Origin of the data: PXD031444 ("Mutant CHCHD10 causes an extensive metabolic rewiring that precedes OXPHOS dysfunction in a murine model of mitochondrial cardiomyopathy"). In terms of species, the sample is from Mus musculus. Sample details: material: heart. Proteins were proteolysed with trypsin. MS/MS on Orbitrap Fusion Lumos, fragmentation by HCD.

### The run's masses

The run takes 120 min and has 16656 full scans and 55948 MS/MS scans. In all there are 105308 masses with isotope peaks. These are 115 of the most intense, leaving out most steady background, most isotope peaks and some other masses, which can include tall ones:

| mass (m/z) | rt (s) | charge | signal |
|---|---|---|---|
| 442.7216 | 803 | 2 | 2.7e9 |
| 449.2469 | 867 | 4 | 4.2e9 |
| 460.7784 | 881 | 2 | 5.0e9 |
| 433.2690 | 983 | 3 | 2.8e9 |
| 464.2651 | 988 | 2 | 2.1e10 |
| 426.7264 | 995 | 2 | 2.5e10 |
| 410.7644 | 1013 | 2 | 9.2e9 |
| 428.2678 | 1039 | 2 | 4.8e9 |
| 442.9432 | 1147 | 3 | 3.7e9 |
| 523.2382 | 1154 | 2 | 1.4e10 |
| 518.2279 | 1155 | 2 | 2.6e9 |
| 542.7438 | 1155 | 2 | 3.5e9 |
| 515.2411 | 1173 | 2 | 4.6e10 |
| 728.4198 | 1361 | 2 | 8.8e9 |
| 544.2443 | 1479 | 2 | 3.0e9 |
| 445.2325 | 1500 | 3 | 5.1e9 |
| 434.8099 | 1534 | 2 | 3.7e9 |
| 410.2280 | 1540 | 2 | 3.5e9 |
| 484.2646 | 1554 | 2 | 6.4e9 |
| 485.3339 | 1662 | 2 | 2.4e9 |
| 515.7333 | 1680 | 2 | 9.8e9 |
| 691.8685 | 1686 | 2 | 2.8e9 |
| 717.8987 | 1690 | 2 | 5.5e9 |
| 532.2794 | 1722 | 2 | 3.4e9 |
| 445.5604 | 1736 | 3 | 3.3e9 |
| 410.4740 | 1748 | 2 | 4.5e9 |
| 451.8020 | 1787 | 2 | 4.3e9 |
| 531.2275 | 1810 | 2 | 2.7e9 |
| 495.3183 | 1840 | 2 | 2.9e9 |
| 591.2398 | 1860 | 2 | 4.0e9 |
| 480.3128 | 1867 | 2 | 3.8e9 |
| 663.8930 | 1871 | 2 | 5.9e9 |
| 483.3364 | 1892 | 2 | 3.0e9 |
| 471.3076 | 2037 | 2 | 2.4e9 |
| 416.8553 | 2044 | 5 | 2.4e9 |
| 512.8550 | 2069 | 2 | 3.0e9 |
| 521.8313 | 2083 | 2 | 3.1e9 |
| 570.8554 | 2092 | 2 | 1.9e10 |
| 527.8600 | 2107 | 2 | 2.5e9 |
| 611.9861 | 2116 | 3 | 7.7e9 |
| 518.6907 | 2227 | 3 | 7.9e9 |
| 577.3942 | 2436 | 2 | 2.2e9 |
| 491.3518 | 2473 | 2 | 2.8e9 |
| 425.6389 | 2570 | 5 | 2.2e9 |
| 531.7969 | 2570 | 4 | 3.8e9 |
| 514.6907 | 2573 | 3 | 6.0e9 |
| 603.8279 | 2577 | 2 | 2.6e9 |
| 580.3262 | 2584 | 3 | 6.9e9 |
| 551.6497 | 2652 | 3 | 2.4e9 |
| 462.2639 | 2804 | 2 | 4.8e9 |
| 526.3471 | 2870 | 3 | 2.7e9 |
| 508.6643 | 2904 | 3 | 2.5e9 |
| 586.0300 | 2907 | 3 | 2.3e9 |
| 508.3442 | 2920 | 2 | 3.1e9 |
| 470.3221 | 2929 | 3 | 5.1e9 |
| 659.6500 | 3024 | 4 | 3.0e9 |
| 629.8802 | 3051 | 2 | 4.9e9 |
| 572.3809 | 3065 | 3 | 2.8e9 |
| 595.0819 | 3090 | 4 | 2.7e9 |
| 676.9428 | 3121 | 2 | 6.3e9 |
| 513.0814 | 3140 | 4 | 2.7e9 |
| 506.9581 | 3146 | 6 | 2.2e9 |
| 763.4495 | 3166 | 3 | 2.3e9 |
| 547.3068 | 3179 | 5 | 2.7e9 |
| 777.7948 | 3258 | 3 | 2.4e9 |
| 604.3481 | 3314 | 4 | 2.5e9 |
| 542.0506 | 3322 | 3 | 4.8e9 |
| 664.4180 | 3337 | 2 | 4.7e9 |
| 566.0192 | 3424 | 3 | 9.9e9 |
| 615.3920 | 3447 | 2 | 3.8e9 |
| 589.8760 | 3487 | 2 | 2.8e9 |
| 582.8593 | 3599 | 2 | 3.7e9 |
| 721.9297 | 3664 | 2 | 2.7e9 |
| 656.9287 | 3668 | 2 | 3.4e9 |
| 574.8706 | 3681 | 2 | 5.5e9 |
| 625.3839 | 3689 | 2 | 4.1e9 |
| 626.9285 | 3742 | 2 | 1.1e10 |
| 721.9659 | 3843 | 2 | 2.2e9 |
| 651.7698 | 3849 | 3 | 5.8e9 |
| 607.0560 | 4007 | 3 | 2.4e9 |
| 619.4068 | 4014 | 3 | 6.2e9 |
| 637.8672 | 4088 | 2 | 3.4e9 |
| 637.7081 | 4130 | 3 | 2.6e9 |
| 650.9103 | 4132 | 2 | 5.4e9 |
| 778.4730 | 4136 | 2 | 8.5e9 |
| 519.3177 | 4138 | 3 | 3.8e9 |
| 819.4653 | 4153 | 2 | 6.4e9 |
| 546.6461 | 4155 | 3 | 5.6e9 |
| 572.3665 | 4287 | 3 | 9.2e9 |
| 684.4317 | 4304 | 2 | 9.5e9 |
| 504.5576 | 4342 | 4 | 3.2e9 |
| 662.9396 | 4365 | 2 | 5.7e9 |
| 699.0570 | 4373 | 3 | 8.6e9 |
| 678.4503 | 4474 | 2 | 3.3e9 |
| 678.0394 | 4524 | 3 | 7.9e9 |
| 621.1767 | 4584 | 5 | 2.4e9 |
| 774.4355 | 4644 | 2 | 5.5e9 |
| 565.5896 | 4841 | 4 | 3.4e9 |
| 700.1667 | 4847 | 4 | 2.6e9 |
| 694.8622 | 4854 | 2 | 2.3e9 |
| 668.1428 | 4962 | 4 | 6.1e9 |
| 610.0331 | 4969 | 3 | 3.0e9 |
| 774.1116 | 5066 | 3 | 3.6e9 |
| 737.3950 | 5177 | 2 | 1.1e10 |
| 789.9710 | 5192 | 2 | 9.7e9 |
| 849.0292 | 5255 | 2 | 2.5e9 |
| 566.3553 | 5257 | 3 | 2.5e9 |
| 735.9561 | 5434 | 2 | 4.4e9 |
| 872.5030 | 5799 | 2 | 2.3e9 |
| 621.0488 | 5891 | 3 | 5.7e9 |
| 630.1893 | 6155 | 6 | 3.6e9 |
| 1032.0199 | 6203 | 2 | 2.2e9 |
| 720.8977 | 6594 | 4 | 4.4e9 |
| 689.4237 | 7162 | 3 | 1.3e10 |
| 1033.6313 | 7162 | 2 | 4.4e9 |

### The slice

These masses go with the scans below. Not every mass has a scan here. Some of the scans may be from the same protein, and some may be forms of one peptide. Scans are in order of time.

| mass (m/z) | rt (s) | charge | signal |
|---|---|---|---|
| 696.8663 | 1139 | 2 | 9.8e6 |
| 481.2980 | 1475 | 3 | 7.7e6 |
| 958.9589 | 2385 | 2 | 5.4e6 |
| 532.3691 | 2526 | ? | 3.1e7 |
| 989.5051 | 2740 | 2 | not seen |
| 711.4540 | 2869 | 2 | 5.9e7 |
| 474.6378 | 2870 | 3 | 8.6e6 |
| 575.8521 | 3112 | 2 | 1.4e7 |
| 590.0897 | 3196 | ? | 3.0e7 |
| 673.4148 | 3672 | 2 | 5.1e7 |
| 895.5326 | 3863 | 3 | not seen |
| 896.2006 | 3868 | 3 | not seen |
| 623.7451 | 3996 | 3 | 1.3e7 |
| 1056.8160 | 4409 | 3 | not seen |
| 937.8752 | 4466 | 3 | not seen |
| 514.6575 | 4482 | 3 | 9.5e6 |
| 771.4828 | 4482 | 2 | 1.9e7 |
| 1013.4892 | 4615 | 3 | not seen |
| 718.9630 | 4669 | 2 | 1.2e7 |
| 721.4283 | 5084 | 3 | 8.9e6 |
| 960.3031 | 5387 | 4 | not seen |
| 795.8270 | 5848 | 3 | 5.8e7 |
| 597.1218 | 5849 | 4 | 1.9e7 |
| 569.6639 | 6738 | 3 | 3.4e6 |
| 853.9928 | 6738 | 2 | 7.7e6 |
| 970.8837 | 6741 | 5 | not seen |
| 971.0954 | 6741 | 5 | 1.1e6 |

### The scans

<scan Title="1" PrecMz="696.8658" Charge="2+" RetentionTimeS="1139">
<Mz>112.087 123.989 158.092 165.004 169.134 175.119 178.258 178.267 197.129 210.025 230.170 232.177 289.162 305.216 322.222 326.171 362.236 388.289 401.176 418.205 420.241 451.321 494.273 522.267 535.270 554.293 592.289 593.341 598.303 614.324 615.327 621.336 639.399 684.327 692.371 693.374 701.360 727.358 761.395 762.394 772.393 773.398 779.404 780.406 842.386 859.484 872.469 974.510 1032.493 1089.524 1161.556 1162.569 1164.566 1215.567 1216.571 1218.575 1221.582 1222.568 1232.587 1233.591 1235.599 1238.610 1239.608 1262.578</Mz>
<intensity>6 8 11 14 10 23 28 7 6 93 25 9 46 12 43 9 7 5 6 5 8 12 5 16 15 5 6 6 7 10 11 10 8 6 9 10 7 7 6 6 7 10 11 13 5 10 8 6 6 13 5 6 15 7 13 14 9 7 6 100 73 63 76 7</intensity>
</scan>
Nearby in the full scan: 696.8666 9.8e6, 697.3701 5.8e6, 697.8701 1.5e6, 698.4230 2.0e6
What each peak is: 112.087 -> imm R-NH3; 158.092 -> y1-NH3; 175.119 -> y1; 289.162 -> y3; 305.216 -> intact tag; 362.236 -> b1; 401.176 -> y4-NH3; 418.205 -> y4; 494.273 -> a2; 522.267 -> b2; 593.341 -> a3; 614.324 -> y6; 621.336 -> b3; 684.327 -> y7-NH3; 692.371 -> b4; 701.360 -> y7; 761.395 -> b5-H2O; 772.393 -> y8; 779.404 -> b5
Best hit: [TMTpro]-GC[Carbamidomethyl]VASPVEGGR, 99%
Protein: Synaptopodin-2 (Synpo2, Q91YE8)
Probably co-isolated: [TMTpro]-DDGYSTK[TMTpro] [z=2] - 451.321 -> y1; 535.270 -> b2; 592.289 -> b3; 639.399 -> y3; 842.386 -> b5; 859.484 -> y5; 974.510 -> y6

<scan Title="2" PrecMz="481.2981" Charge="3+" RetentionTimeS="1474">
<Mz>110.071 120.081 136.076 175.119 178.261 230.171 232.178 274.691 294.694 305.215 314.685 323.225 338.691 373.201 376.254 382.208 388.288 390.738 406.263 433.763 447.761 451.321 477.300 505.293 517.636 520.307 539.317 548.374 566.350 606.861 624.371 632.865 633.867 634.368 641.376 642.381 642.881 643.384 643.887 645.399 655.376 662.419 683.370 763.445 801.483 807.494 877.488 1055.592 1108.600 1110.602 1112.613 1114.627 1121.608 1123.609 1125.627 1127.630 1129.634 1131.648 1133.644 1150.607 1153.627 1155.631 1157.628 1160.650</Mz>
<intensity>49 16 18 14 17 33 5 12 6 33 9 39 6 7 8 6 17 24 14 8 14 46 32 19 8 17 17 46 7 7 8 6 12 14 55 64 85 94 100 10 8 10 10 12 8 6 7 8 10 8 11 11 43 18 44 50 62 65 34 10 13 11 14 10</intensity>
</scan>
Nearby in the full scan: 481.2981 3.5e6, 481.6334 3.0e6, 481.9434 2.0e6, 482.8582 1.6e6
What each peak is: 120.081 -> imm F; 274.691 -> y2 2+; 305.215 -> intact tag; 390.738 -> b4 2+; 406.263 -> b1; 447.761 -> b5 2+; 451.321 -> y1; 477.300 -> b2; 548.374 -> y2; 624.371 -> b3; 662.419 -> y3; 763.445 -> b4-NH3; 877.488 -> b5-NH3
Best hit: [TMTpro]-TAFRNPK[TMTpro], 99%
Protein: Glycogen debranching enzyme (Agl, F8VPN4)

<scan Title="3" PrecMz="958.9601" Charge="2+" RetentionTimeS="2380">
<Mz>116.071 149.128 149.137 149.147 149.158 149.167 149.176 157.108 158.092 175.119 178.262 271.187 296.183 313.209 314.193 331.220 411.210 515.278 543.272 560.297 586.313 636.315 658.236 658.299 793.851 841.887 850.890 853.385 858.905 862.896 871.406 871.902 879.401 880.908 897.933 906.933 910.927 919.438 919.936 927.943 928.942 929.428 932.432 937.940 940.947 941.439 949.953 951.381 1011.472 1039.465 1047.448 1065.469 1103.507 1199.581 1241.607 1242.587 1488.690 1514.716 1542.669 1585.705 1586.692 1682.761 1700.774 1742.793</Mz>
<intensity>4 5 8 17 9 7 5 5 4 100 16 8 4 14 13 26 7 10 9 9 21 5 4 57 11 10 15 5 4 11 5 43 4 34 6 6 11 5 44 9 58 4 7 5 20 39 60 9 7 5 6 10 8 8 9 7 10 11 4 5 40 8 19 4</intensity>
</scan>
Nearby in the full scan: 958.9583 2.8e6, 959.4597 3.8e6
What each peak is: no ion series assigned
Best hit: no confident match

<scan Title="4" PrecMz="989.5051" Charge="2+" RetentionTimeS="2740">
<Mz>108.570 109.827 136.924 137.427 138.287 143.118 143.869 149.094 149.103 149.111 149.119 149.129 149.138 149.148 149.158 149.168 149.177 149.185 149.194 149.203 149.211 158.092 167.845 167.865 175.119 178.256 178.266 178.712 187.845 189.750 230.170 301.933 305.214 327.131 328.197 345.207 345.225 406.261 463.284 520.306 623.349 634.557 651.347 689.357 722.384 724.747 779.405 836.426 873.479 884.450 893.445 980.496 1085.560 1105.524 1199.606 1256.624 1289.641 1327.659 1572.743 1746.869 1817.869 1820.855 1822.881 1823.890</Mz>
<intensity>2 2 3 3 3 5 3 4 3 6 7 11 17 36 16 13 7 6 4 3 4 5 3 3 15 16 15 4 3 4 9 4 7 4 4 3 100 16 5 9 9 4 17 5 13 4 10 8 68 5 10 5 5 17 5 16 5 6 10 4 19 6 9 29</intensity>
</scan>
What each peak is: 158.092 -> y1-NH3; 175.119 -> y1; 305.214 -> intact tag; 327.131 -> int. GGPD; 328.197 -> y3-NH3; 345.225 -> y3; 406.261 -> b1; 463.284 -> b2; 520.306 -> b3; 623.349 -> a4; 651.347 -> b4; 689.357 -> y6; 722.384 -> b5; 779.405 -> b6; 836.426 -> b7; 873.479 -> y8; 893.445 -> b8; 980.496 -> parent-H2O 2+; 1085.560 -> y10; 1105.524 -> b10; 1199.606 -> y12; 1256.624 -> y13; 1289.641 -> b12; 1327.659 -> y14; 1572.743 -> y17
Best hit: [TMTpro]-TGGMAGGGPDALQTDGLR, 99%
Protein: Synaptopodin-2 (Synpo2, Q91YE8)

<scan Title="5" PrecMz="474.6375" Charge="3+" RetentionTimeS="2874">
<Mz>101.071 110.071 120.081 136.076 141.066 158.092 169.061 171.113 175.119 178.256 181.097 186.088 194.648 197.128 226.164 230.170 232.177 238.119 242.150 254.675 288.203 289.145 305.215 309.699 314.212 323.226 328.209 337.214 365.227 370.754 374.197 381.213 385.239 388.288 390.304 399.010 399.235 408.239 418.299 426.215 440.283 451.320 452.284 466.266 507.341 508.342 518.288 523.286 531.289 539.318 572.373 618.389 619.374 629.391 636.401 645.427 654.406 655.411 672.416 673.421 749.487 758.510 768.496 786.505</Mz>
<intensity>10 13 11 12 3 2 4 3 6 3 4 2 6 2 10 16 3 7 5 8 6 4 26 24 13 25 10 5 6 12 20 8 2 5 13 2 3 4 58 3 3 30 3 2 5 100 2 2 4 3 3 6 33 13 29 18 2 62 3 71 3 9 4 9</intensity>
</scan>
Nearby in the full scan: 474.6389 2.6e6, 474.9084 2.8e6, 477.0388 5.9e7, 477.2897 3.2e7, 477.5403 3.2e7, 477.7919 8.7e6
What each peak is: 101.071 -> imm Q; 158.092 -> int. QG-CO; 186.088 -> int. QG; 226.164 -> y1 2+; 242.150 -> int. LQ; 254.675 -> y2 2+; 305.215 -> intact tag; 390.304 -> a1; 418.299 -> b1; 451.320 -> y1; 508.342 -> y2; 572.373 -> b3; 618.389 -> y3-H2O; 619.374 -> y3-NH3; 636.401 -> y3; 645.427 -> a4; 655.411 -> b4-H2O; 673.421 -> b4; 749.487 -> y4; 758.510 -> a5; 768.496 -> b5-H2O; 786.505 -> b5
Best hit: [TMTpro]-LGPTLQGK[TMTpro], 99%
Protein: Glycogen debranching enzyme (Agl, F8VPN4)

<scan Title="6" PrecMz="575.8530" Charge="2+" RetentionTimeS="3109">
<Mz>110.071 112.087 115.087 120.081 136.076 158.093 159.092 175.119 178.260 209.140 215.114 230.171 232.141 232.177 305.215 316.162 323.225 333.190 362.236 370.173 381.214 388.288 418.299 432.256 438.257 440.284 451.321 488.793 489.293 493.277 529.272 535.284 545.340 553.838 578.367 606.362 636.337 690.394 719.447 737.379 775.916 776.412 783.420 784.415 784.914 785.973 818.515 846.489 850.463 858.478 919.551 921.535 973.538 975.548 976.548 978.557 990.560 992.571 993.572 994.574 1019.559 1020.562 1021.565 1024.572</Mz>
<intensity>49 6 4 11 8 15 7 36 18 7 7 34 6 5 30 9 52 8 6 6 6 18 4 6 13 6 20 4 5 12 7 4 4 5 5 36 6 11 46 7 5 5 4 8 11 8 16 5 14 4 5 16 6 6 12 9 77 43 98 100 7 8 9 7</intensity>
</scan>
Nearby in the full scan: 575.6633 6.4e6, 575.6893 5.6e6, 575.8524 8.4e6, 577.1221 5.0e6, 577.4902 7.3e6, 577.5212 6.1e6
What each peak is: 112.087 -> imm R-NH3; 158.093 -> y1-NH3; 175.119 -> y1; 215.114 -> y2-NH3; 232.141 -> y2; 305.215 -> intact tag; 316.162 -> y3-NH3; 333.190 -> y3; 362.236 -> b1; 432.256 -> y4; 493.277 -> b2; 545.340 -> y5; 578.367 -> a3; 606.362 -> b3; 719.447 -> b4; 818.515 -> b5
Best hit: [TMTpro]-GMLLVTGR, 99%
Protein: Glycogen debranching enzyme (Agl, F8VPN4)

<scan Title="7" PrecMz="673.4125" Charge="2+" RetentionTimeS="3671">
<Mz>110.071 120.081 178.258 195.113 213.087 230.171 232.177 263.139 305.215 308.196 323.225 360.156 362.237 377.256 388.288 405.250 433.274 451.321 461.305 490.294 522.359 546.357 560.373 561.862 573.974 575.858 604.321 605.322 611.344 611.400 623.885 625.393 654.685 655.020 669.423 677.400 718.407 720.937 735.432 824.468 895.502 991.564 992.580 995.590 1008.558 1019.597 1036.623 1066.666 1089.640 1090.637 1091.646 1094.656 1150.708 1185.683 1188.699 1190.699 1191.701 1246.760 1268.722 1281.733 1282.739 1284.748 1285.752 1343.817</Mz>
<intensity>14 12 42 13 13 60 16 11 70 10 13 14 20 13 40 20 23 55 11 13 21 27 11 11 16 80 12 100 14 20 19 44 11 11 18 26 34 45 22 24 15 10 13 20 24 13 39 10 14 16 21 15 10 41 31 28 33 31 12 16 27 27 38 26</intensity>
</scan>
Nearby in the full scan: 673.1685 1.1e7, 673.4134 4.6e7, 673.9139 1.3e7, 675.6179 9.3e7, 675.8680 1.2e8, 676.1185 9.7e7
What each peak is: 120.081 -> imm F; 305.215 -> intact tag; 362.237 -> b1; 433.274 -> b2; 451.321 -> y1; 522.359 -> y2; 546.357 -> b3; 669.423 -> y3; 677.400 -> b4; 824.468 -> b5; 895.502 -> b6
Best hit: [TMTpro]-GALMFAK[TMTpro], 99%
Protein: Synaptopodin-2 (Synpo2, Q91YE8)
Probably co-isolated: [TMTpro]-GQDIK[TMTpro]VPPPLPQFGRK[TMTpro] [z=4] - 490.294 -> b2; 605.322 -> b3; 718.407 -> b4; 1036.623 -> y6; 1150.708 -> b5; 1246.760 -> y8; 1343.817 -> y9

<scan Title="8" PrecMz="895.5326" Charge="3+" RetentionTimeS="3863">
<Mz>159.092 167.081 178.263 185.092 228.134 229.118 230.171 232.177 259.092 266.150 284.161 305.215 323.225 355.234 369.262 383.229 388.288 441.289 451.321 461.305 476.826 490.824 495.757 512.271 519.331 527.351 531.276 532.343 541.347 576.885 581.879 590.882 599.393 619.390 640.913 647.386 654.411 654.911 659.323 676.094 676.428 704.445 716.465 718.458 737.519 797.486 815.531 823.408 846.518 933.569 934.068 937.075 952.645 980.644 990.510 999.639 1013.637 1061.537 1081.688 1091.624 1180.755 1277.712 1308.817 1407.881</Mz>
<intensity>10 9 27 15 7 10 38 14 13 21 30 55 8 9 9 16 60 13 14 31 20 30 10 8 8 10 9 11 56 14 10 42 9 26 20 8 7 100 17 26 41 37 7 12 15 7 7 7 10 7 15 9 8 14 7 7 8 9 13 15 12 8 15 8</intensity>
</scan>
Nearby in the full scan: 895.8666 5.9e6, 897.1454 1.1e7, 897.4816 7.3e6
What each peak is: 159.092 -> imm W; 167.081 -> int. PS-H2O; 185.092 -> int. PS; 228.134 -> int. VQ; 229.118 -> int. VE; 259.092 -> y2-H2O; 266.150 -> int. PSV-H2O; 284.161 -> int. PSV; 305.215 -> intact tag; 369.262 -> b1 2+; 383.229 -> int. PSVV; 441.289 -> b3 2+; 490.824 -> b4 2+; 512.271 -> int. PSVVE; 532.343 -> b5-H2O 2+; 541.347 -> b5 2+; 581.879 -> b6-H2O 2+; 590.882 -> b6 2+; 619.390 -> int. WK[TMTpro]; 654.911 -> b7 2+; 659.323 -> y6; 704.445 -> b8 2+; 716.465 -> int. K[TMTpro]PSV; 718.458 -> int. VWK[TMTpro]; 737.519 -> b1; 797.486 -> b9 2+; 846.518 -> int. QVWK[TMTpro]; 952.645 -> a4; 980.644 -> b4; 1013.637 -> b10 2+; 1081.688 -> b5; 1091.624 -> y7; 1180.755 -> b6; 1277.712 -> y8; 1308.817 -> b7; 1407.881 -> b8
Best hit: [TMTpro]-K[TMTpro]SGVTVQVWK[TMTpro]PSVVEE, 99%
Protein: Synaptopodin-2 (Synpo2, Q91YE8)

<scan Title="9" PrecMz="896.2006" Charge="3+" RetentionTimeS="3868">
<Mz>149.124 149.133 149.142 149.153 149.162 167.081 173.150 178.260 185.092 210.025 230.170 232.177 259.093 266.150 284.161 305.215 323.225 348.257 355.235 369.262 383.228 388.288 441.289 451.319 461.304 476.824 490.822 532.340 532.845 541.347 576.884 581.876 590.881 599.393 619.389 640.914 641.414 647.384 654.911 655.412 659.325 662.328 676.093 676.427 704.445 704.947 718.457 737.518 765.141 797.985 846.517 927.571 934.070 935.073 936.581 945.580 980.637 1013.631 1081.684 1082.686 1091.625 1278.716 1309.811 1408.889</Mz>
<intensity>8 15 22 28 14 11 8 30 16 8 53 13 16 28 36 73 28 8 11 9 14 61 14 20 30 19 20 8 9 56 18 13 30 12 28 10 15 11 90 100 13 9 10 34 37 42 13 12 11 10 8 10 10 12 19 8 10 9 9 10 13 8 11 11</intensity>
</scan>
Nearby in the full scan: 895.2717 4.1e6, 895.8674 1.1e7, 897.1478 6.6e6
What each peak is: 259.093 -> y2-H2O; 266.150 -> int. PSV-H2O; 284.161 -> int. PSV; 305.215 -> intact tag; 369.262 -> b1 2+; 383.228 -> int. PSVV; 441.289 -> b3 2+; 490.822 -> b4 2+; 532.340 -> b5-H2O 2+; 532.845 -> b5-H2O 2+ isotope; 541.347 -> b5 2+; 581.876 -> b6-H2O 2+; 590.881 -> b6 2+; 654.911 -> b7 2+; 655.412 -> b7 2+ isotope; 659.325 -> y6; 704.445 -> b8 2+; 704.947 -> b8 2+ isotope; 718.457 -> int. VWK[TMTpro]; 737.518 -> b1; 846.517 -> int. QVWK[TMTpro]; 980.637 -> b4; 1013.631 -> b10 2+; 1081.684 -> b5; 1082.686 -> b5 isotope; 1091.625 -> y7
Best hit: [TMTpro]-K[TMTpro]SGVTVQVWK[TMTpro]PSVVEE at M+2, 99%
Protein: Synaptopodin-2 (Synpo2, Q91YE8)

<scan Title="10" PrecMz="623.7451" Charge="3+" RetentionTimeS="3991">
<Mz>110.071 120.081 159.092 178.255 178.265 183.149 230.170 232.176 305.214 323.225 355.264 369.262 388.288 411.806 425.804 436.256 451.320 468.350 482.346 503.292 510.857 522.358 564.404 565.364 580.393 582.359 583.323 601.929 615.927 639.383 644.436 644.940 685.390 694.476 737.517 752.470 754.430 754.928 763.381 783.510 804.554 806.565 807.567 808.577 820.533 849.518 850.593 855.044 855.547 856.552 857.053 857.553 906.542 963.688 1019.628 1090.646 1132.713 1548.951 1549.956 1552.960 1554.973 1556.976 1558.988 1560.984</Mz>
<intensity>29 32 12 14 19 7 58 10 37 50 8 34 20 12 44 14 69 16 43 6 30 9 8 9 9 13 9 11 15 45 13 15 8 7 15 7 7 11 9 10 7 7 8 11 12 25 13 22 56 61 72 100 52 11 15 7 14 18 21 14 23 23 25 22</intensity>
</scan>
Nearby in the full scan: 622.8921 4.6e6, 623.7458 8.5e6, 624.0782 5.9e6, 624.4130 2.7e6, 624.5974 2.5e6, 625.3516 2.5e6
What each peak is: 305.214 -> intact tag; 369.262 -> b1 2+; 425.804 -> b2 2+; 451.320 -> y1; 482.346 -> b3 2+; 510.857 -> b4 2+; 582.359 -> y2; 615.927 -> b6 2+; 639.383 -> y3; 644.436 -> b7 2+; 644.940 -> b7 2+ isotope; 737.517 -> b1; 752.470 -> y4; 849.518 -> y5; 850.593 -> b2; 906.542 -> y6; 963.688 -> b3; 1019.628 -> y7; 1132.713 -> y8
Best hit: [TMTpro]-K[TMTpro]LLGPLGMK[TMTpro], 99%
Protein: Glycogen debranching enzyme (Agl, F8VPN4)

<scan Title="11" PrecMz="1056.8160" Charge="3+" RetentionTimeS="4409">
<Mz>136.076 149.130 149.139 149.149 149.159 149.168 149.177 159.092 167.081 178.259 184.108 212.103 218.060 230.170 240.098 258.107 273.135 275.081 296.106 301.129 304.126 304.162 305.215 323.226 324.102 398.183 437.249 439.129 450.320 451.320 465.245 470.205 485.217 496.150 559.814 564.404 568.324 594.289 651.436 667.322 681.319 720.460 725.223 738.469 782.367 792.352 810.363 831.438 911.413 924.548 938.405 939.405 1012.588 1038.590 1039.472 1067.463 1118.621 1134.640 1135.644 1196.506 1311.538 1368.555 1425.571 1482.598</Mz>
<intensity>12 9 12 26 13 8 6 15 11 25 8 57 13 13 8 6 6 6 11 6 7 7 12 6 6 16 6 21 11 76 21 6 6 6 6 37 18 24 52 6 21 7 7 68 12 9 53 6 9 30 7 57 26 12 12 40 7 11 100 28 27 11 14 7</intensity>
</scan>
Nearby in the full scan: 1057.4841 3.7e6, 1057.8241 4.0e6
What each peak is: 136.076 -> imm Y; 159.092 -> imm W; 184.108 -> int. PN-CO; 212.103 -> int. PN; 218.060 -> int. GC[Carbamidomethyl]; 240.098 -> int. EQ-H2O; 258.107 -> int. EQ; 273.135 -> int. NW-CO; 275.081 -> int. GGC[Carbamidomethyl]; 296.106 -> int. C[Carbamidomethyl]Y-CO; 301.129 -> int. NW; 305.215 -> intact tag; 324.102 -> int. C[Carbamidomethyl]Y; 398.183 -> int. PNW; 437.249 -> a1; 439.129 -> int. C[Carbamidomethyl]YD; 451.320 -> y1; 465.245 -> b1; 485.217 -> int. PNWS; 496.150 -> int. GC[Carbamidomethyl]YD; 559.814 -> y7-NH3 2+; 564.404 -> y2; 568.324 -> y7 2+; 594.289 -> b2; 651.436 -> y3; 681.319 -> b3; 720.460 -> y4-H2O; 738.469 -> y4; 782.367 -> a4; 792.352 -> b4-H2O; 810.363 -> b4; 911.413 -> a5; 924.548 -> y5; 939.405 -> b5; 1038.590 -> y6; 1039.472 -> a6; 1067.463 -> b6; 1118.621 -> y7-NH3; 1135.644 -> y7; 1196.506 -> b7; 1311.538 -> b8; 1368.555 -> b9; 1425.571 -> b10; 1482.598 -> b11
Best hit: [TMTpro]-C[Carbamidomethyl]ESEEQEDGGGC[Carbamidomethyl]YDIPNWSSLK[TMTpro], 99%
Protein: Glycogen debranching enzyme (Agl, F8VPN4)

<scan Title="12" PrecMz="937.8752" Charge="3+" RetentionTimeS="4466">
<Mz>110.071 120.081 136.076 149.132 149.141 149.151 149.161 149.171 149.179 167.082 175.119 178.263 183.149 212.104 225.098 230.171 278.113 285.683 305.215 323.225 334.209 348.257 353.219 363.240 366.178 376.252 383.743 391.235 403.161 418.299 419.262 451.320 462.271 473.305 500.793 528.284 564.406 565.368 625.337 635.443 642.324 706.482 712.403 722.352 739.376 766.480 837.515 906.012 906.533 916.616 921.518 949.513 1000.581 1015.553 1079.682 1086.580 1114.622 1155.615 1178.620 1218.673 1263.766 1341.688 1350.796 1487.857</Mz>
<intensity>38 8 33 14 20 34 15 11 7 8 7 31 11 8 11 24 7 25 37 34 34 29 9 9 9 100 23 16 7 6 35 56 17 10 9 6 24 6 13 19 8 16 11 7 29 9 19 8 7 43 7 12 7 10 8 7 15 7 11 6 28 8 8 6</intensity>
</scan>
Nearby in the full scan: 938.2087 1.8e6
What each peak is: 110.071 -> imm H; 136.076 -> imm Y; 212.104 -> int. NP; 225.098 -> int. HS; 278.113 -> int. YN; 305.215 -> intact tag; 348.257 -> a1; 353.219 -> int. PLAA; 376.252 -> b1; 391.235 -> int. PPPV; 451.320 -> y1; 462.271 -> int. PPPVA; 473.305 -> b2; 528.284 -> int. PPVAY; 564.406 -> y2; 625.337 -> int. PPPVAY; 635.443 -> y3; 642.324 -> int. PPVAYN; 706.482 -> y4; 766.480 -> b5; 837.515 -> b6; 916.616 -> y6; 1000.581 -> b7; 1079.682 -> y7; 1114.622 -> b8; 1263.766 -> y9; 1350.796 -> y10; 1487.857 -> y11
Best hit: [TMTpro]-APPPVAYNPIHSPSYPLAAIK[TMTpro], 99%
Protein: Synaptopodin-2 (Synpo2, Q91YE8)

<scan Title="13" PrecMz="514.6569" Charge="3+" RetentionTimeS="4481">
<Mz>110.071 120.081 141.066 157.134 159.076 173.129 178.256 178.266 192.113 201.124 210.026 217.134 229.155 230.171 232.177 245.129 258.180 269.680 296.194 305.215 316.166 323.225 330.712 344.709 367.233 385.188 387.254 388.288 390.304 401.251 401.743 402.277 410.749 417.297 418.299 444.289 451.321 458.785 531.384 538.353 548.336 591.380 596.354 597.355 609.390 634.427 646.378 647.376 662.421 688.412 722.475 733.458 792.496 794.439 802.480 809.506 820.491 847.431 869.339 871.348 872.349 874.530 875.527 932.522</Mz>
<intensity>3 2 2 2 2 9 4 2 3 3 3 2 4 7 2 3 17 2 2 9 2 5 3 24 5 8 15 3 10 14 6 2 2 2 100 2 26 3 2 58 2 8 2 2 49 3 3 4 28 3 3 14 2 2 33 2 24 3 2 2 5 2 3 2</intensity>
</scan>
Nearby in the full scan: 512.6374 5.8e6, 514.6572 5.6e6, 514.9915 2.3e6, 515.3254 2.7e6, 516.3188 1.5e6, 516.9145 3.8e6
What each peak is: 120.081 -> imm F; 141.066 -> int. AS-H2O; 159.076 -> int. AS; 173.129 -> int. SI-CO; 201.124 -> int. SI; 217.134 -> int. PF-CO; 245.129 -> int. PF; 269.680 -> y2 2+; 296.194 -> y3-H2O 2+; 305.215 -> intact tag; 316.166 -> int. PFA; 390.304 -> a1; 418.299 -> b1; 451.321 -> y1; 538.353 -> y2; 591.380 -> y3-H2O; 609.390 -> y3; 634.427 -> a3; 662.421 -> b3; 722.475 -> y4; 733.458 -> b4; 792.496 -> a5; 802.480 -> b5-H2O; 809.506 -> y5; 820.491 -> b5
Best hit: [TMTpro]-IPFASIASK[TMTpro], 99%
Protein: Glycogen debranching enzyme (Agl, F8VPN4)

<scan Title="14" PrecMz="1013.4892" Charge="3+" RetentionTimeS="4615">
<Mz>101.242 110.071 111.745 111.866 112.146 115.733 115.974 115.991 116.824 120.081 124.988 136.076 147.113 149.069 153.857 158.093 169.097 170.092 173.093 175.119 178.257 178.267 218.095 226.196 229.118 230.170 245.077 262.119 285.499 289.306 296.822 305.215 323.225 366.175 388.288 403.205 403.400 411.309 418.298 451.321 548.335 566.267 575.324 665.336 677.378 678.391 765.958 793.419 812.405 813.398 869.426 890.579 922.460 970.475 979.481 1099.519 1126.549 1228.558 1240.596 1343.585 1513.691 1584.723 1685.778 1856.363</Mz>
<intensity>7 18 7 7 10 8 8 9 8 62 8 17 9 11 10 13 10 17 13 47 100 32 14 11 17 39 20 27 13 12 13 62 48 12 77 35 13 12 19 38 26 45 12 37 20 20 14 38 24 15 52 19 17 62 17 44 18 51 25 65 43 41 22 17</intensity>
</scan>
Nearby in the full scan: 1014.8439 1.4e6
What each peak is: 120.081 -> imm F; 136.076 -> imm Y; 158.093 -> y1-NH3; 173.093 -> int. TA; 175.119 -> y1; 218.095 -> a2; 229.118 -> int. ID; 245.077 -> int. DE; 262.119 -> int. FN; 305.215 -> intact tag; 403.205 -> y4; 548.335 -> int. K[TMTpro]D; 566.267 -> y5; 665.336 -> y6; 677.378 -> int. K[TMTpro]DE; 678.391 -> b3; 793.419 -> b4; 812.405 -> y7; 869.426 -> y8; 922.460 -> b5; 970.475 -> y9; 979.481 -> b6; 1099.519 -> y10; 1126.549 -> b7; 1228.558 -> y11; 1240.596 -> b8; 1343.585 -> y12; 1513.691 -> y14; 1584.723 -> y15; 1685.778 -> y16
Best hit: NMK[TMTpro]DEGFNITAGIDEETGFVYGGNR, 99%
Protein: Glycogen debranching enzyme (Agl, F8VPN4)

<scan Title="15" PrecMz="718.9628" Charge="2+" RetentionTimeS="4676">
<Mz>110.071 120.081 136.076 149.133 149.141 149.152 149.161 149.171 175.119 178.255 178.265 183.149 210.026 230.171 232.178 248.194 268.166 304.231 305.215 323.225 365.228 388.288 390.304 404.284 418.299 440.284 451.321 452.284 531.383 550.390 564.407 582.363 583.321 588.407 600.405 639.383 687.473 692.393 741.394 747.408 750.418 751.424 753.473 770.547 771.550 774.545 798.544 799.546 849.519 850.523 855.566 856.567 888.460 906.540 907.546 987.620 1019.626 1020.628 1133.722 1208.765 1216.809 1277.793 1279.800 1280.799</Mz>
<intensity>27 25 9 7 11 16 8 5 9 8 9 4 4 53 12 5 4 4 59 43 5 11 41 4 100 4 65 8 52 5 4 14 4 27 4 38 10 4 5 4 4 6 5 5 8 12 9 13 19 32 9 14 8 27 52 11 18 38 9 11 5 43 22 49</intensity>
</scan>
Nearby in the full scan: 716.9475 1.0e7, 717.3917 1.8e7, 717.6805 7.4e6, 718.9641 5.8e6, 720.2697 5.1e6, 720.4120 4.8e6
Against scan 10, this peptide measures about 432.30 Da lighter. Shared peaks include that scan's y1, y2, y3, y5, y6 and y7. Shifted by that mass: that scan's b2 to 418.299 (b1 here), b3 to 531.383 (b2 here).
What each peak is: 268.166 -> int. LGP; 305.215 -> intact tag; 390.304 -> a1; 418.299 -> b1; 451.321 -> y1; 531.383 -> b2; 582.363 -> y2; 588.407 -> b3; 639.383 -> y3; 770.547 -> a5; 798.544 -> b5; 849.519 -> y5; 855.566 -> b6; 906.540 -> y6; 1019.626 -> y7
Best hit: [TMTpro]-LLGPLGMK[TMTpro], 99%
Protein: Glycogen debranching enzyme (Agl, F8VPN4)

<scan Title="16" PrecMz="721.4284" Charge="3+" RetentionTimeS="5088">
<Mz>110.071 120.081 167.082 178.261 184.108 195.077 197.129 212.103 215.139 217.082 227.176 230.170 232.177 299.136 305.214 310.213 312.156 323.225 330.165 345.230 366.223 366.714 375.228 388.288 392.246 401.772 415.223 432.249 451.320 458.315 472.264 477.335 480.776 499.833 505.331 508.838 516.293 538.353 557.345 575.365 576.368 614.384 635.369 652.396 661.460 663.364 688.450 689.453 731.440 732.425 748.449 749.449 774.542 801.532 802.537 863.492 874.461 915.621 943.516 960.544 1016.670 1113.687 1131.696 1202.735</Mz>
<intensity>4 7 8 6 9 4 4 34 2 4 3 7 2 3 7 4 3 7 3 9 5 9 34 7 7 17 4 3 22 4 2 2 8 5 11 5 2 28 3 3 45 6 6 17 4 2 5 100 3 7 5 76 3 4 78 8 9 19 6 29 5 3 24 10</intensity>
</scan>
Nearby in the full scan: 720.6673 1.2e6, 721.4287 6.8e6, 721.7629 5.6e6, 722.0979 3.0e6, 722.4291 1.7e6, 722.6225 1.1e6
What each peak is: 184.108 -> int. PN-CO; 197.129 -> int. LT-H2O; 212.103 -> int. PN; 215.139 -> int. LT; 217.082 -> int. TD; 227.176 -> int. LL; 299.136 -> int. PNS; 305.214 -> intact tag; 312.156 -> int. LTD-H2O; 330.165 -> int. LTD; 366.223 -> y4-H2O 2+; 366.714 -> y4-NH3 2+; 375.228 -> y4 2+; 392.246 -> b1; 432.249 -> y5 2+; 451.320 -> y1; 472.264 -> y6-NH3 2+; 477.335 -> a2; 480.776 -> y6 2+; 505.331 -> b2; 516.293 -> y7 2+; 538.353 -> y2; 576.368 -> b3; 635.369 -> y3-NH3; 652.396 -> y3; 661.460 -> a4; 689.453 -> b4; 731.440 -> y4-H2O; 732.425 -> y4-NH3; 749.449 -> y4; 774.542 -> a5; 802.537 -> b5; 863.492 -> y5; 915.621 -> b6; 943.516 -> y6-NH3; 960.544 -> y6; 1016.670 -> b7; 1113.687 -> b8-H2O; 1131.696 -> b8; 1202.735 -> b9
Best hit: [TMTpro]-SIALLLTDAPNPNSK[TMTpro], 99%
Protein: Synaptopodin-2 (Synpo2, Q91YE8)

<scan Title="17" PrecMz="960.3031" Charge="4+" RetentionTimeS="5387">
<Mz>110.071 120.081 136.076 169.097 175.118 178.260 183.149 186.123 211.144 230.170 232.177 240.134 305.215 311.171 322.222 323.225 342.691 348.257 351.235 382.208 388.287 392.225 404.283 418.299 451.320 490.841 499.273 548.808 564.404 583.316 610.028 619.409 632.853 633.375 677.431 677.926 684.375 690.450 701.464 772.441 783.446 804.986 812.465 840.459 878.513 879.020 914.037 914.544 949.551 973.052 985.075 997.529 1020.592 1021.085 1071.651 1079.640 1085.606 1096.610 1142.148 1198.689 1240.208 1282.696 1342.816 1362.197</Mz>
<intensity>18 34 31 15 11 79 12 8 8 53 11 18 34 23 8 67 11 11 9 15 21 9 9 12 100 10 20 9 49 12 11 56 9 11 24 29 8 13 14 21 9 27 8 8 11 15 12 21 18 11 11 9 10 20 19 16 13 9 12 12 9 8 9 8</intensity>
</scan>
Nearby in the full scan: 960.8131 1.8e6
What each peak is: 120.081 -> imm F; 240.134 -> int. AAP; 305.215 -> intact tag; 311.171 -> int. AAAP; 382.208 -> int. PAAAA; 404.283 -> b1; 451.320 -> y1; 619.409 -> y3; 677.431 -> b7 2+; 690.450 -> y4; 804.986 -> b10 2+; 878.513 -> b11 2+; 879.020 -> b11 2+ isotope; 914.037 -> b12 2+; 914.544 -> b12 2+ isotope; 949.551 -> b13 2+; 985.075 -> b14 2+; 1020.592 -> b15 2+; 1071.651 -> y9
Best hit: [TMTpro]-VK[TMTpro]AFLADPSAFAAAAPAAAATTAAPAAAAAPAK[TMTpro] at M+2, 90%
Protein: Large ribosomal subunit protein uL10 (Rplp0, P14869)

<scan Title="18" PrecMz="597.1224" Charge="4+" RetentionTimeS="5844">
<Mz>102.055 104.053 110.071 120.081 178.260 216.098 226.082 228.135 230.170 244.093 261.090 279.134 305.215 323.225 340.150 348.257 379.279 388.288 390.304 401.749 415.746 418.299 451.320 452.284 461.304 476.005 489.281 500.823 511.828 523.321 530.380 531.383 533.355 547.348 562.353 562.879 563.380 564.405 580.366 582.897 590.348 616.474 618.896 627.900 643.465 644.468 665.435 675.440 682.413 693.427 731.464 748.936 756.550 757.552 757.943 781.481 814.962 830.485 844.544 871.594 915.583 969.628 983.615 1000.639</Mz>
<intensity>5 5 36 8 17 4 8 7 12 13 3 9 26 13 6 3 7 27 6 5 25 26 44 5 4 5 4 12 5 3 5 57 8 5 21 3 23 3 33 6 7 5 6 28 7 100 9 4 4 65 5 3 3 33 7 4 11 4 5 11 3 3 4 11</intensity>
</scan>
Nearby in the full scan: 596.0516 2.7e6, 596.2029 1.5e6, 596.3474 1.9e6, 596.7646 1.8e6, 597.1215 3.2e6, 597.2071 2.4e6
What each peak is: 102.055 -> imm E; 104.053 -> imm M; 216.098 -> int. NE-CO; 226.082 -> int. NE-H2O; 228.135 -> int. LN; 244.093 -> int. NE; 261.090 -> int. EM; 305.215 -> intact tag; 390.304 -> a1; 418.299 -> b1; 451.320 -> y1; 531.383 -> b2; 562.353 -> y2-H2O; 563.380 -> y4 2+; 580.366 -> y2; 616.474 -> a3; 618.896 -> y5-H2O 2+; 627.900 -> y5 2+; 644.468 -> b3; 675.440 -> y3-H2O; 693.427 -> y6 2+; 748.936 -> y7-H2O 2+; 757.552 -> b4; 757.943 -> y7 2+; 814.962 -> y8 2+; 871.594 -> b5; 983.615 -> b6-NH3; 1000.639 -> b6
Best hit: [TMTpro]-ILLLNEMEK[TMTpro]LEK[TMTpro], 99%
Protein: Glycogen debranching enzyme (Agl, F8VPN4)

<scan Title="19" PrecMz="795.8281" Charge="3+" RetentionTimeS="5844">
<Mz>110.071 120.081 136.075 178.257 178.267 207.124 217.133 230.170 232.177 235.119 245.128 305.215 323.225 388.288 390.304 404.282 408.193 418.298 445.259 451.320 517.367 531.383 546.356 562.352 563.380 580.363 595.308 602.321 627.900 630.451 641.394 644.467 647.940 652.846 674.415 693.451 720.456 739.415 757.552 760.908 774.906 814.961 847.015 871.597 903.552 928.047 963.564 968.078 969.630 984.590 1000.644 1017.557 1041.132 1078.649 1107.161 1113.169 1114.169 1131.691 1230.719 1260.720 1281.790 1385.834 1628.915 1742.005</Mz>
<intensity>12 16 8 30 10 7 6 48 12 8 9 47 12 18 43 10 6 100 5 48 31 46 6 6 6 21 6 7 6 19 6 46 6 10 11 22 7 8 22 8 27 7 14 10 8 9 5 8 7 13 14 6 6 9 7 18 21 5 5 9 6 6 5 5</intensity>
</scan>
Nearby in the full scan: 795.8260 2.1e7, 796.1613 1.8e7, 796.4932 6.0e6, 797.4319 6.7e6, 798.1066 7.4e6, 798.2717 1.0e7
The same neutral mass as scan 18, in a different charge state and at about the same time. The peaks in common include scan 18's b4, b5, b6, y1, y2, y4 2+, y5 2+ and y8 2+.
What each peak is: 305.215 -> intact tag; 390.304 -> a1; 418.298 -> b1; 451.320 -> y1; 531.383 -> b2; 562.352 -> y2-H2O; 563.380 -> y4 2+; 580.363 -> y2; 627.900 -> y5 2+; 644.467 -> b3; 693.451 -> y3; 757.552 -> b4; 814.961 -> y8 2+; 847.015 -> b9 2+; 871.597 -> b5; 903.552 -> b10 2+; 928.047 -> y10 2+; 968.078 -> b11 2+; 984.590 -> y11 2+; 1000.644 -> b6; 1260.720 -> b8; 1385.834 -> y6; 1628.915 -> y8; 1742.005 -> y9
Best hit: [TMTpro]-ILLLNEMEK[TMTpro]LEK[TMTpro], 99%
Protein: Glycogen debranching enzyme (Agl, F8VPN4)

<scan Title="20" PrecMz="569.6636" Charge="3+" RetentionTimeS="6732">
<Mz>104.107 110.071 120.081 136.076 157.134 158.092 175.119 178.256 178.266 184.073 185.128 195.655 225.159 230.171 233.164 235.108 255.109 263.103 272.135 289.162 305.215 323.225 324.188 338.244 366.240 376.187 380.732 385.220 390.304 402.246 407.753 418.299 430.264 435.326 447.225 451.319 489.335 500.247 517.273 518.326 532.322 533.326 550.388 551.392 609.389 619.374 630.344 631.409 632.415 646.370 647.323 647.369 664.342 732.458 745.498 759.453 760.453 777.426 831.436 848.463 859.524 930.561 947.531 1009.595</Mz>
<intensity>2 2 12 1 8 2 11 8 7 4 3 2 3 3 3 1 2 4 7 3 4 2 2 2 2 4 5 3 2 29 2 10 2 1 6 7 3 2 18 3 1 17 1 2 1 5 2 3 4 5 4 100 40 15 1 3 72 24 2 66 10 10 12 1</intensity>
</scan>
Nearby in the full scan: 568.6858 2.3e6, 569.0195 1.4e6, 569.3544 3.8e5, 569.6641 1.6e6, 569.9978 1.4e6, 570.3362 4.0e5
What each peak is: 120.081 -> imm F; 157.134 -> int. AI-CO; 158.092 -> y1-NH3; 175.119 -> y1; 185.128 -> int. AI; 235.108 -> int. FD-CO; 263.103 -> int. FD; 272.135 -> y2-NH3; 289.162 -> y2; 305.215 -> intact tag; 376.187 -> int. IFD; 385.220 -> y3-NH3; 390.304 -> a1; 402.246 -> y3; 418.299 -> b1; 447.225 -> int. AIFD; 500.247 -> y4-NH3; 517.273 -> y4; 533.326 -> b2; 619.374 -> a3; 630.344 -> b3-NH3; 647.369 -> b3; 664.342 -> y5; 732.458 -> a4; 760.453 -> b4; 777.426 -> y6; 831.436 -> y7-NH3; 848.463 -> y7; 859.524 -> b5; 930.561 -> b6; 947.531 -> y8
Best hit: [TMTpro]-LDNLVAIFDINR, 99%
Protein: Transketolase (Tkt, P40142)

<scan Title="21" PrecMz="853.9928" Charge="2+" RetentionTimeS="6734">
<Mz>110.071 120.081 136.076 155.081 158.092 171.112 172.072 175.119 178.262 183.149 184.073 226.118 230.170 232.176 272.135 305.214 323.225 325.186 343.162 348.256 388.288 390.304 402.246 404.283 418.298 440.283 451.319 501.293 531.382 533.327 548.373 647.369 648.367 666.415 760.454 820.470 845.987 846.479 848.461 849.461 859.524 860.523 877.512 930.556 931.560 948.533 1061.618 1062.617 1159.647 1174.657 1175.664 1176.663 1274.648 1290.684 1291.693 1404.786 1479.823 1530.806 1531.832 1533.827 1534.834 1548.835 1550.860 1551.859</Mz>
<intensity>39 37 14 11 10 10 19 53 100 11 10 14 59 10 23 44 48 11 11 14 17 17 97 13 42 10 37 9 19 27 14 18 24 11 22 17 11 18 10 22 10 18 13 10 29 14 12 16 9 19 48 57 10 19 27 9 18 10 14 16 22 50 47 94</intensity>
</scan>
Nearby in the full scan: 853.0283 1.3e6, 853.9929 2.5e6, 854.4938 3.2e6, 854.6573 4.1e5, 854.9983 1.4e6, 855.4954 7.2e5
Same neutral mass as scan 20, in a different charge state and at about the same time. Shared peaks include that scan's b2, b3, b4, b5, b6, y1, y3 and y7.
What each peak is: 120.081 -> imm F; 158.092 -> y1-NH3; 175.119 -> y1; 272.135 -> y2-NH3; 305.214 -> intact tag; 343.162 -> int. DNL; 390.304 -> a1; 402.246 -> y3; 418.298 -> b1; 533.327 -> b2; 647.369 -> b3; 760.454 -> b4; 848.461 -> y7; 859.524 -> b5; 930.556 -> b6; 1174.657 -> y10
Best hit: [TMTpro]-LDNLVAIFDINR, 99%
Protein: Transketolase (Tkt, P40142)

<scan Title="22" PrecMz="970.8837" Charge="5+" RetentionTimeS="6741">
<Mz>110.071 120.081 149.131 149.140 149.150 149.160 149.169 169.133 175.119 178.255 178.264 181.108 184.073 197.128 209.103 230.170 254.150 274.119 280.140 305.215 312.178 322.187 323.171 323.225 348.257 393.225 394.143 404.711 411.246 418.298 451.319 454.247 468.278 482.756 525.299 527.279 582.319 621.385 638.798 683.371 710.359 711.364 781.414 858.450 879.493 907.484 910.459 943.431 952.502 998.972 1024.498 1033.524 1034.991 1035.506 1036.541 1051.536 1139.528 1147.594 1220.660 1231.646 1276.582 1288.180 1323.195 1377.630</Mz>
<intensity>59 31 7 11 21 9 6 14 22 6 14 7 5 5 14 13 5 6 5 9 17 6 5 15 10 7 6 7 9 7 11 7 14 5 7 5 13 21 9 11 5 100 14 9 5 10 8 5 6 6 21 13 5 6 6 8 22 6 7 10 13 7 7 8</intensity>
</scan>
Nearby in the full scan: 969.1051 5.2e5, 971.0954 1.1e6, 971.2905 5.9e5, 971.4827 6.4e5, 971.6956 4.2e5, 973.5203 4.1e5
What each peak is: 110.071 -> imm H; 120.081 -> imm F; 169.133 -> int. PV-CO; 175.119 -> y1; 181.108 -> int. AH-CO; 197.128 -> int. PV; 209.103 -> int. AH; 254.150 -> int. PVG; 280.140 -> int. AHA; 305.215 -> intact tag; 312.178 -> y2; 322.187 -> int. IAH; 393.225 -> int. AIAH; 394.143 -> int. FMD; 411.246 -> y3; 468.278 -> b1; 525.299 -> b2; 582.319 -> b3; 621.385 -> y5; 638.798 -> y10 2+; 683.371 -> a4; 711.364 -> b4; 781.414 -> y6; 879.493 -> a6; 907.484 -> b6; 910.459 -> y7; 998.972 -> y16 2+; 1024.498 -> y8; 1033.524 -> b8-H2O; 1051.536 -> b8; 1139.528 -> y9; 1147.594 -> b18 2+; 1276.582 -> y10; 1288.180 -> b21 2+; 1377.630 -> y11
Best hit: [TMTpro]-YGGEPVGSFVQPC[Carbamidomethyl]LR[Deamidated]PLMPAIAHALFMDITHDNEC[Carbamidomethyl]PIVHR, 60%; alternatively [TMTpro]-YGGEPVGSFVQ[Deamidated]PC[Carbamidomethyl]LRPLMPAIAHALFMDITHDNEC[Carbamidomethyl]PIVHR, 20%; alternatively [TMTpro]-YGGEPVGSFVQPC[Carbamidomethyl]LRPLMPAIAHALFMDITHDNEC[Carbamidomethyl]PIVHR at M+1, 15%
Protein: Glycogen debranching enzyme (Agl, F8VPN4)

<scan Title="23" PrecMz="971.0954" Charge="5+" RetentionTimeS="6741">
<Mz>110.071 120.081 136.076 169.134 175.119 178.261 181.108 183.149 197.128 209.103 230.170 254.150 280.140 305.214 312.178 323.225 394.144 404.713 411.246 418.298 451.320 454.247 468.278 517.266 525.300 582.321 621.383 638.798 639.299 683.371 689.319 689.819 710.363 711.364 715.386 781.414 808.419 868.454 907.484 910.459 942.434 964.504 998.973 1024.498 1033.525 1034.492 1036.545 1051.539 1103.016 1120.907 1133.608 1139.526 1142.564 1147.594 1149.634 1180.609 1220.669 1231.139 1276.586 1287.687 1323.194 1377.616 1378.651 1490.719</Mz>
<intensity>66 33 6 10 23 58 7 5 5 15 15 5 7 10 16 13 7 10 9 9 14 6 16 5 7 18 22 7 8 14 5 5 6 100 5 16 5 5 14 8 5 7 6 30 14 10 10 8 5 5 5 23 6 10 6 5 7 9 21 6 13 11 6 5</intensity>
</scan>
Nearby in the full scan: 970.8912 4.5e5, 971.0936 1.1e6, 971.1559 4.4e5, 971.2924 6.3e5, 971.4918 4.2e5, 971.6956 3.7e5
What each peak is: 110.071 -> imm H; 120.081 -> imm F; 136.076 -> imm Y; 169.134 -> int. PV-CO; 175.119 -> y1; 181.108 -> int. AH-CO; 197.128 -> int. PV; 209.103 -> int. AH; 254.150 -> int. PVG; 280.140 -> int. AHA; 305.214 -> intact tag; 312.178 -> y2; 394.144 -> int. FMD; 411.246 -> y3; 468.278 -> b1; 525.300 -> b2; 582.321 -> b3; 621.383 -> y5; 638.798 -> y10 2+; 639.299 -> y10 2+ isotope; 683.371 -> a4; 689.319 -> y11 2+; 689.819 -> y11 2+ isotope; 711.364 -> b4; 781.414 -> y6; 808.419 -> b5; 907.484 -> b6; 910.459 -> y7; 942.434 -> y15 2+; 964.504 -> b7; 998.973 -> y16 2+; 1024.498 -> y8; 1033.525 -> b8-H2O; 1034.492 -> y17 2+; 1051.539 -> b8; 1103.016 -> y18 2+; 1139.526 -> y9; 1231.139 -> b20 2+; 1276.586 -> y10; 1287.687 -> b21 2+; 1323.194 -> b22 2+; 1490.719 -> y12
Best hit: [TMTpro]-YGGEPVGSFVQPC[Carbamidomethyl]LRPLMPAIAHALFMDITHDNEC[Carbamidomethyl]PIVHR at M+2, 99%
Protein: Glycogen debranching enzyme (Agl, F8VPN4)

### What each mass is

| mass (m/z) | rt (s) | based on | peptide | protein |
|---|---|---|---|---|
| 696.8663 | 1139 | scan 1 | [TMTpro]-GC[Carbamidomethyl]VASPVEGGR | Synpo2 |
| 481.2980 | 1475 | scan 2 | [TMTpro]-TAFRNPK[TMTpro] | Agl |
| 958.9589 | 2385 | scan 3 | not assigned | - |
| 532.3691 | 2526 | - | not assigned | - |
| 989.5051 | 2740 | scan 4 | [TMTpro]-TGGMAGGGPDALQTDGLR | Synpo2 |
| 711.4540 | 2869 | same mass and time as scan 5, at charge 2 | [TMTpro]-LGPTLQGK[TMTpro] | Agl |
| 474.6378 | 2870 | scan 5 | [TMTpro]-LGPTLQGK[TMTpro] | Agl |
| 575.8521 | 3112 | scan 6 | [TMTpro]-GMLLVTGR | Agl |
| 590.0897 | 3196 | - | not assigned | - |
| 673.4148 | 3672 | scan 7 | [TMTpro]-GALMFAK[TMTpro] | Synpo2 |
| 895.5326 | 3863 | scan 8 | [TMTpro]-K[TMTpro]SGVTVQVWK[TMTpro]PSVVEE | Synpo2 |
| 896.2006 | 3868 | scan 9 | [TMTpro]-K[TMTpro]SGVTVQVWK[TMTpro]PSVVEE at M+2 | Synpo2 |
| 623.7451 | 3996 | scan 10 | [TMTpro]-K[TMTpro]LLGPLGMK[TMTpro] | Agl |
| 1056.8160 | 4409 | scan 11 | [TMTpro]-C[Carbamidomethyl]ESEEQEDGGGC[Carbamidomethyl]YDIPNWSSLK[TMTpro] | Agl |
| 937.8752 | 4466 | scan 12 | [TMTpro]-APPPVAYNPIHSPSYPLAAIK[TMTpro] | Synpo2 |
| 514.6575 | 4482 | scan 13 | [TMTpro]-IPFASIASK[TMTpro] | Agl |
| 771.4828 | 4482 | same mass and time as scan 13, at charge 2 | [TMTpro]-IPFASIASK[TMTpro] | Agl |
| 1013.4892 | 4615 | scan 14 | NMK[TMTpro]DEGFNITAGIDEETGFVYGGNR | Agl |
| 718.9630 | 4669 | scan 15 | [TMTpro]-LLGPLGMK[TMTpro] | Agl |
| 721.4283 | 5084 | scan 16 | [TMTpro]-SIALLLTDAPNPNSK[TMTpro] | Synpo2 |
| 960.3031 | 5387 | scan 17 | [TMTpro]-VK[TMTpro]AFLADPSAFAAAAPAAAATTAAPAAAAAPAK[TMTpro] at M+2 | Rplp0 |
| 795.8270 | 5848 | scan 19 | [TMTpro]-ILLLNEMEK[TMTpro]LEK[TMTpro] | Agl |
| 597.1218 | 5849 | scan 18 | [TMTpro]-ILLLNEMEK[TMTpro]LEK[TMTpro] | Agl |
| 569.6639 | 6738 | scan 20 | [TMTpro]-LDNLVAIFDINR | Tkt |
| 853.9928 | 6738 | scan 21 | [TMTpro]-LDNLVAIFDINR | Tkt |
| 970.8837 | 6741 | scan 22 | [TMTpro]-YGGEPVGSFVQPC[Carbamidomethyl]LR[Deamidated]PLMPAIAHALFMDITHDNEC[Carbamidomethyl]PIVHR (modification uncertain) | Agl |
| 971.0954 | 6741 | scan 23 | [TMTpro]-YGGEPVGSFVQPC[Carbamidomethyl]LRPLMPAIAHALFMDITHDNEC[Carbamidomethyl]PIVHR at M+2 | Agl |

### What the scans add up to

- Scans 1, 4, 7, 8, 9, 12 and 16: 6 peptides of Synaptopodin-2 (Synpo2, Q91YE8). These scans cover residues 296-306, 368-382, 484-490, 507-524, 912-932 and 1072-1087 of its 1087 residues.
- Scans 2, 5, 6, 10, 11, 13, 14, 15, 18, 19, 22 and 23: 10 peptides of Glycogen debranching enzyme (Agl, F8VPN4). These scans cover residues 9-20, 35-42, 596-635, 749-755, 890-898, 911-932, 1109-1116, 1229-1253 and 1407-1415 of its 1532 residues.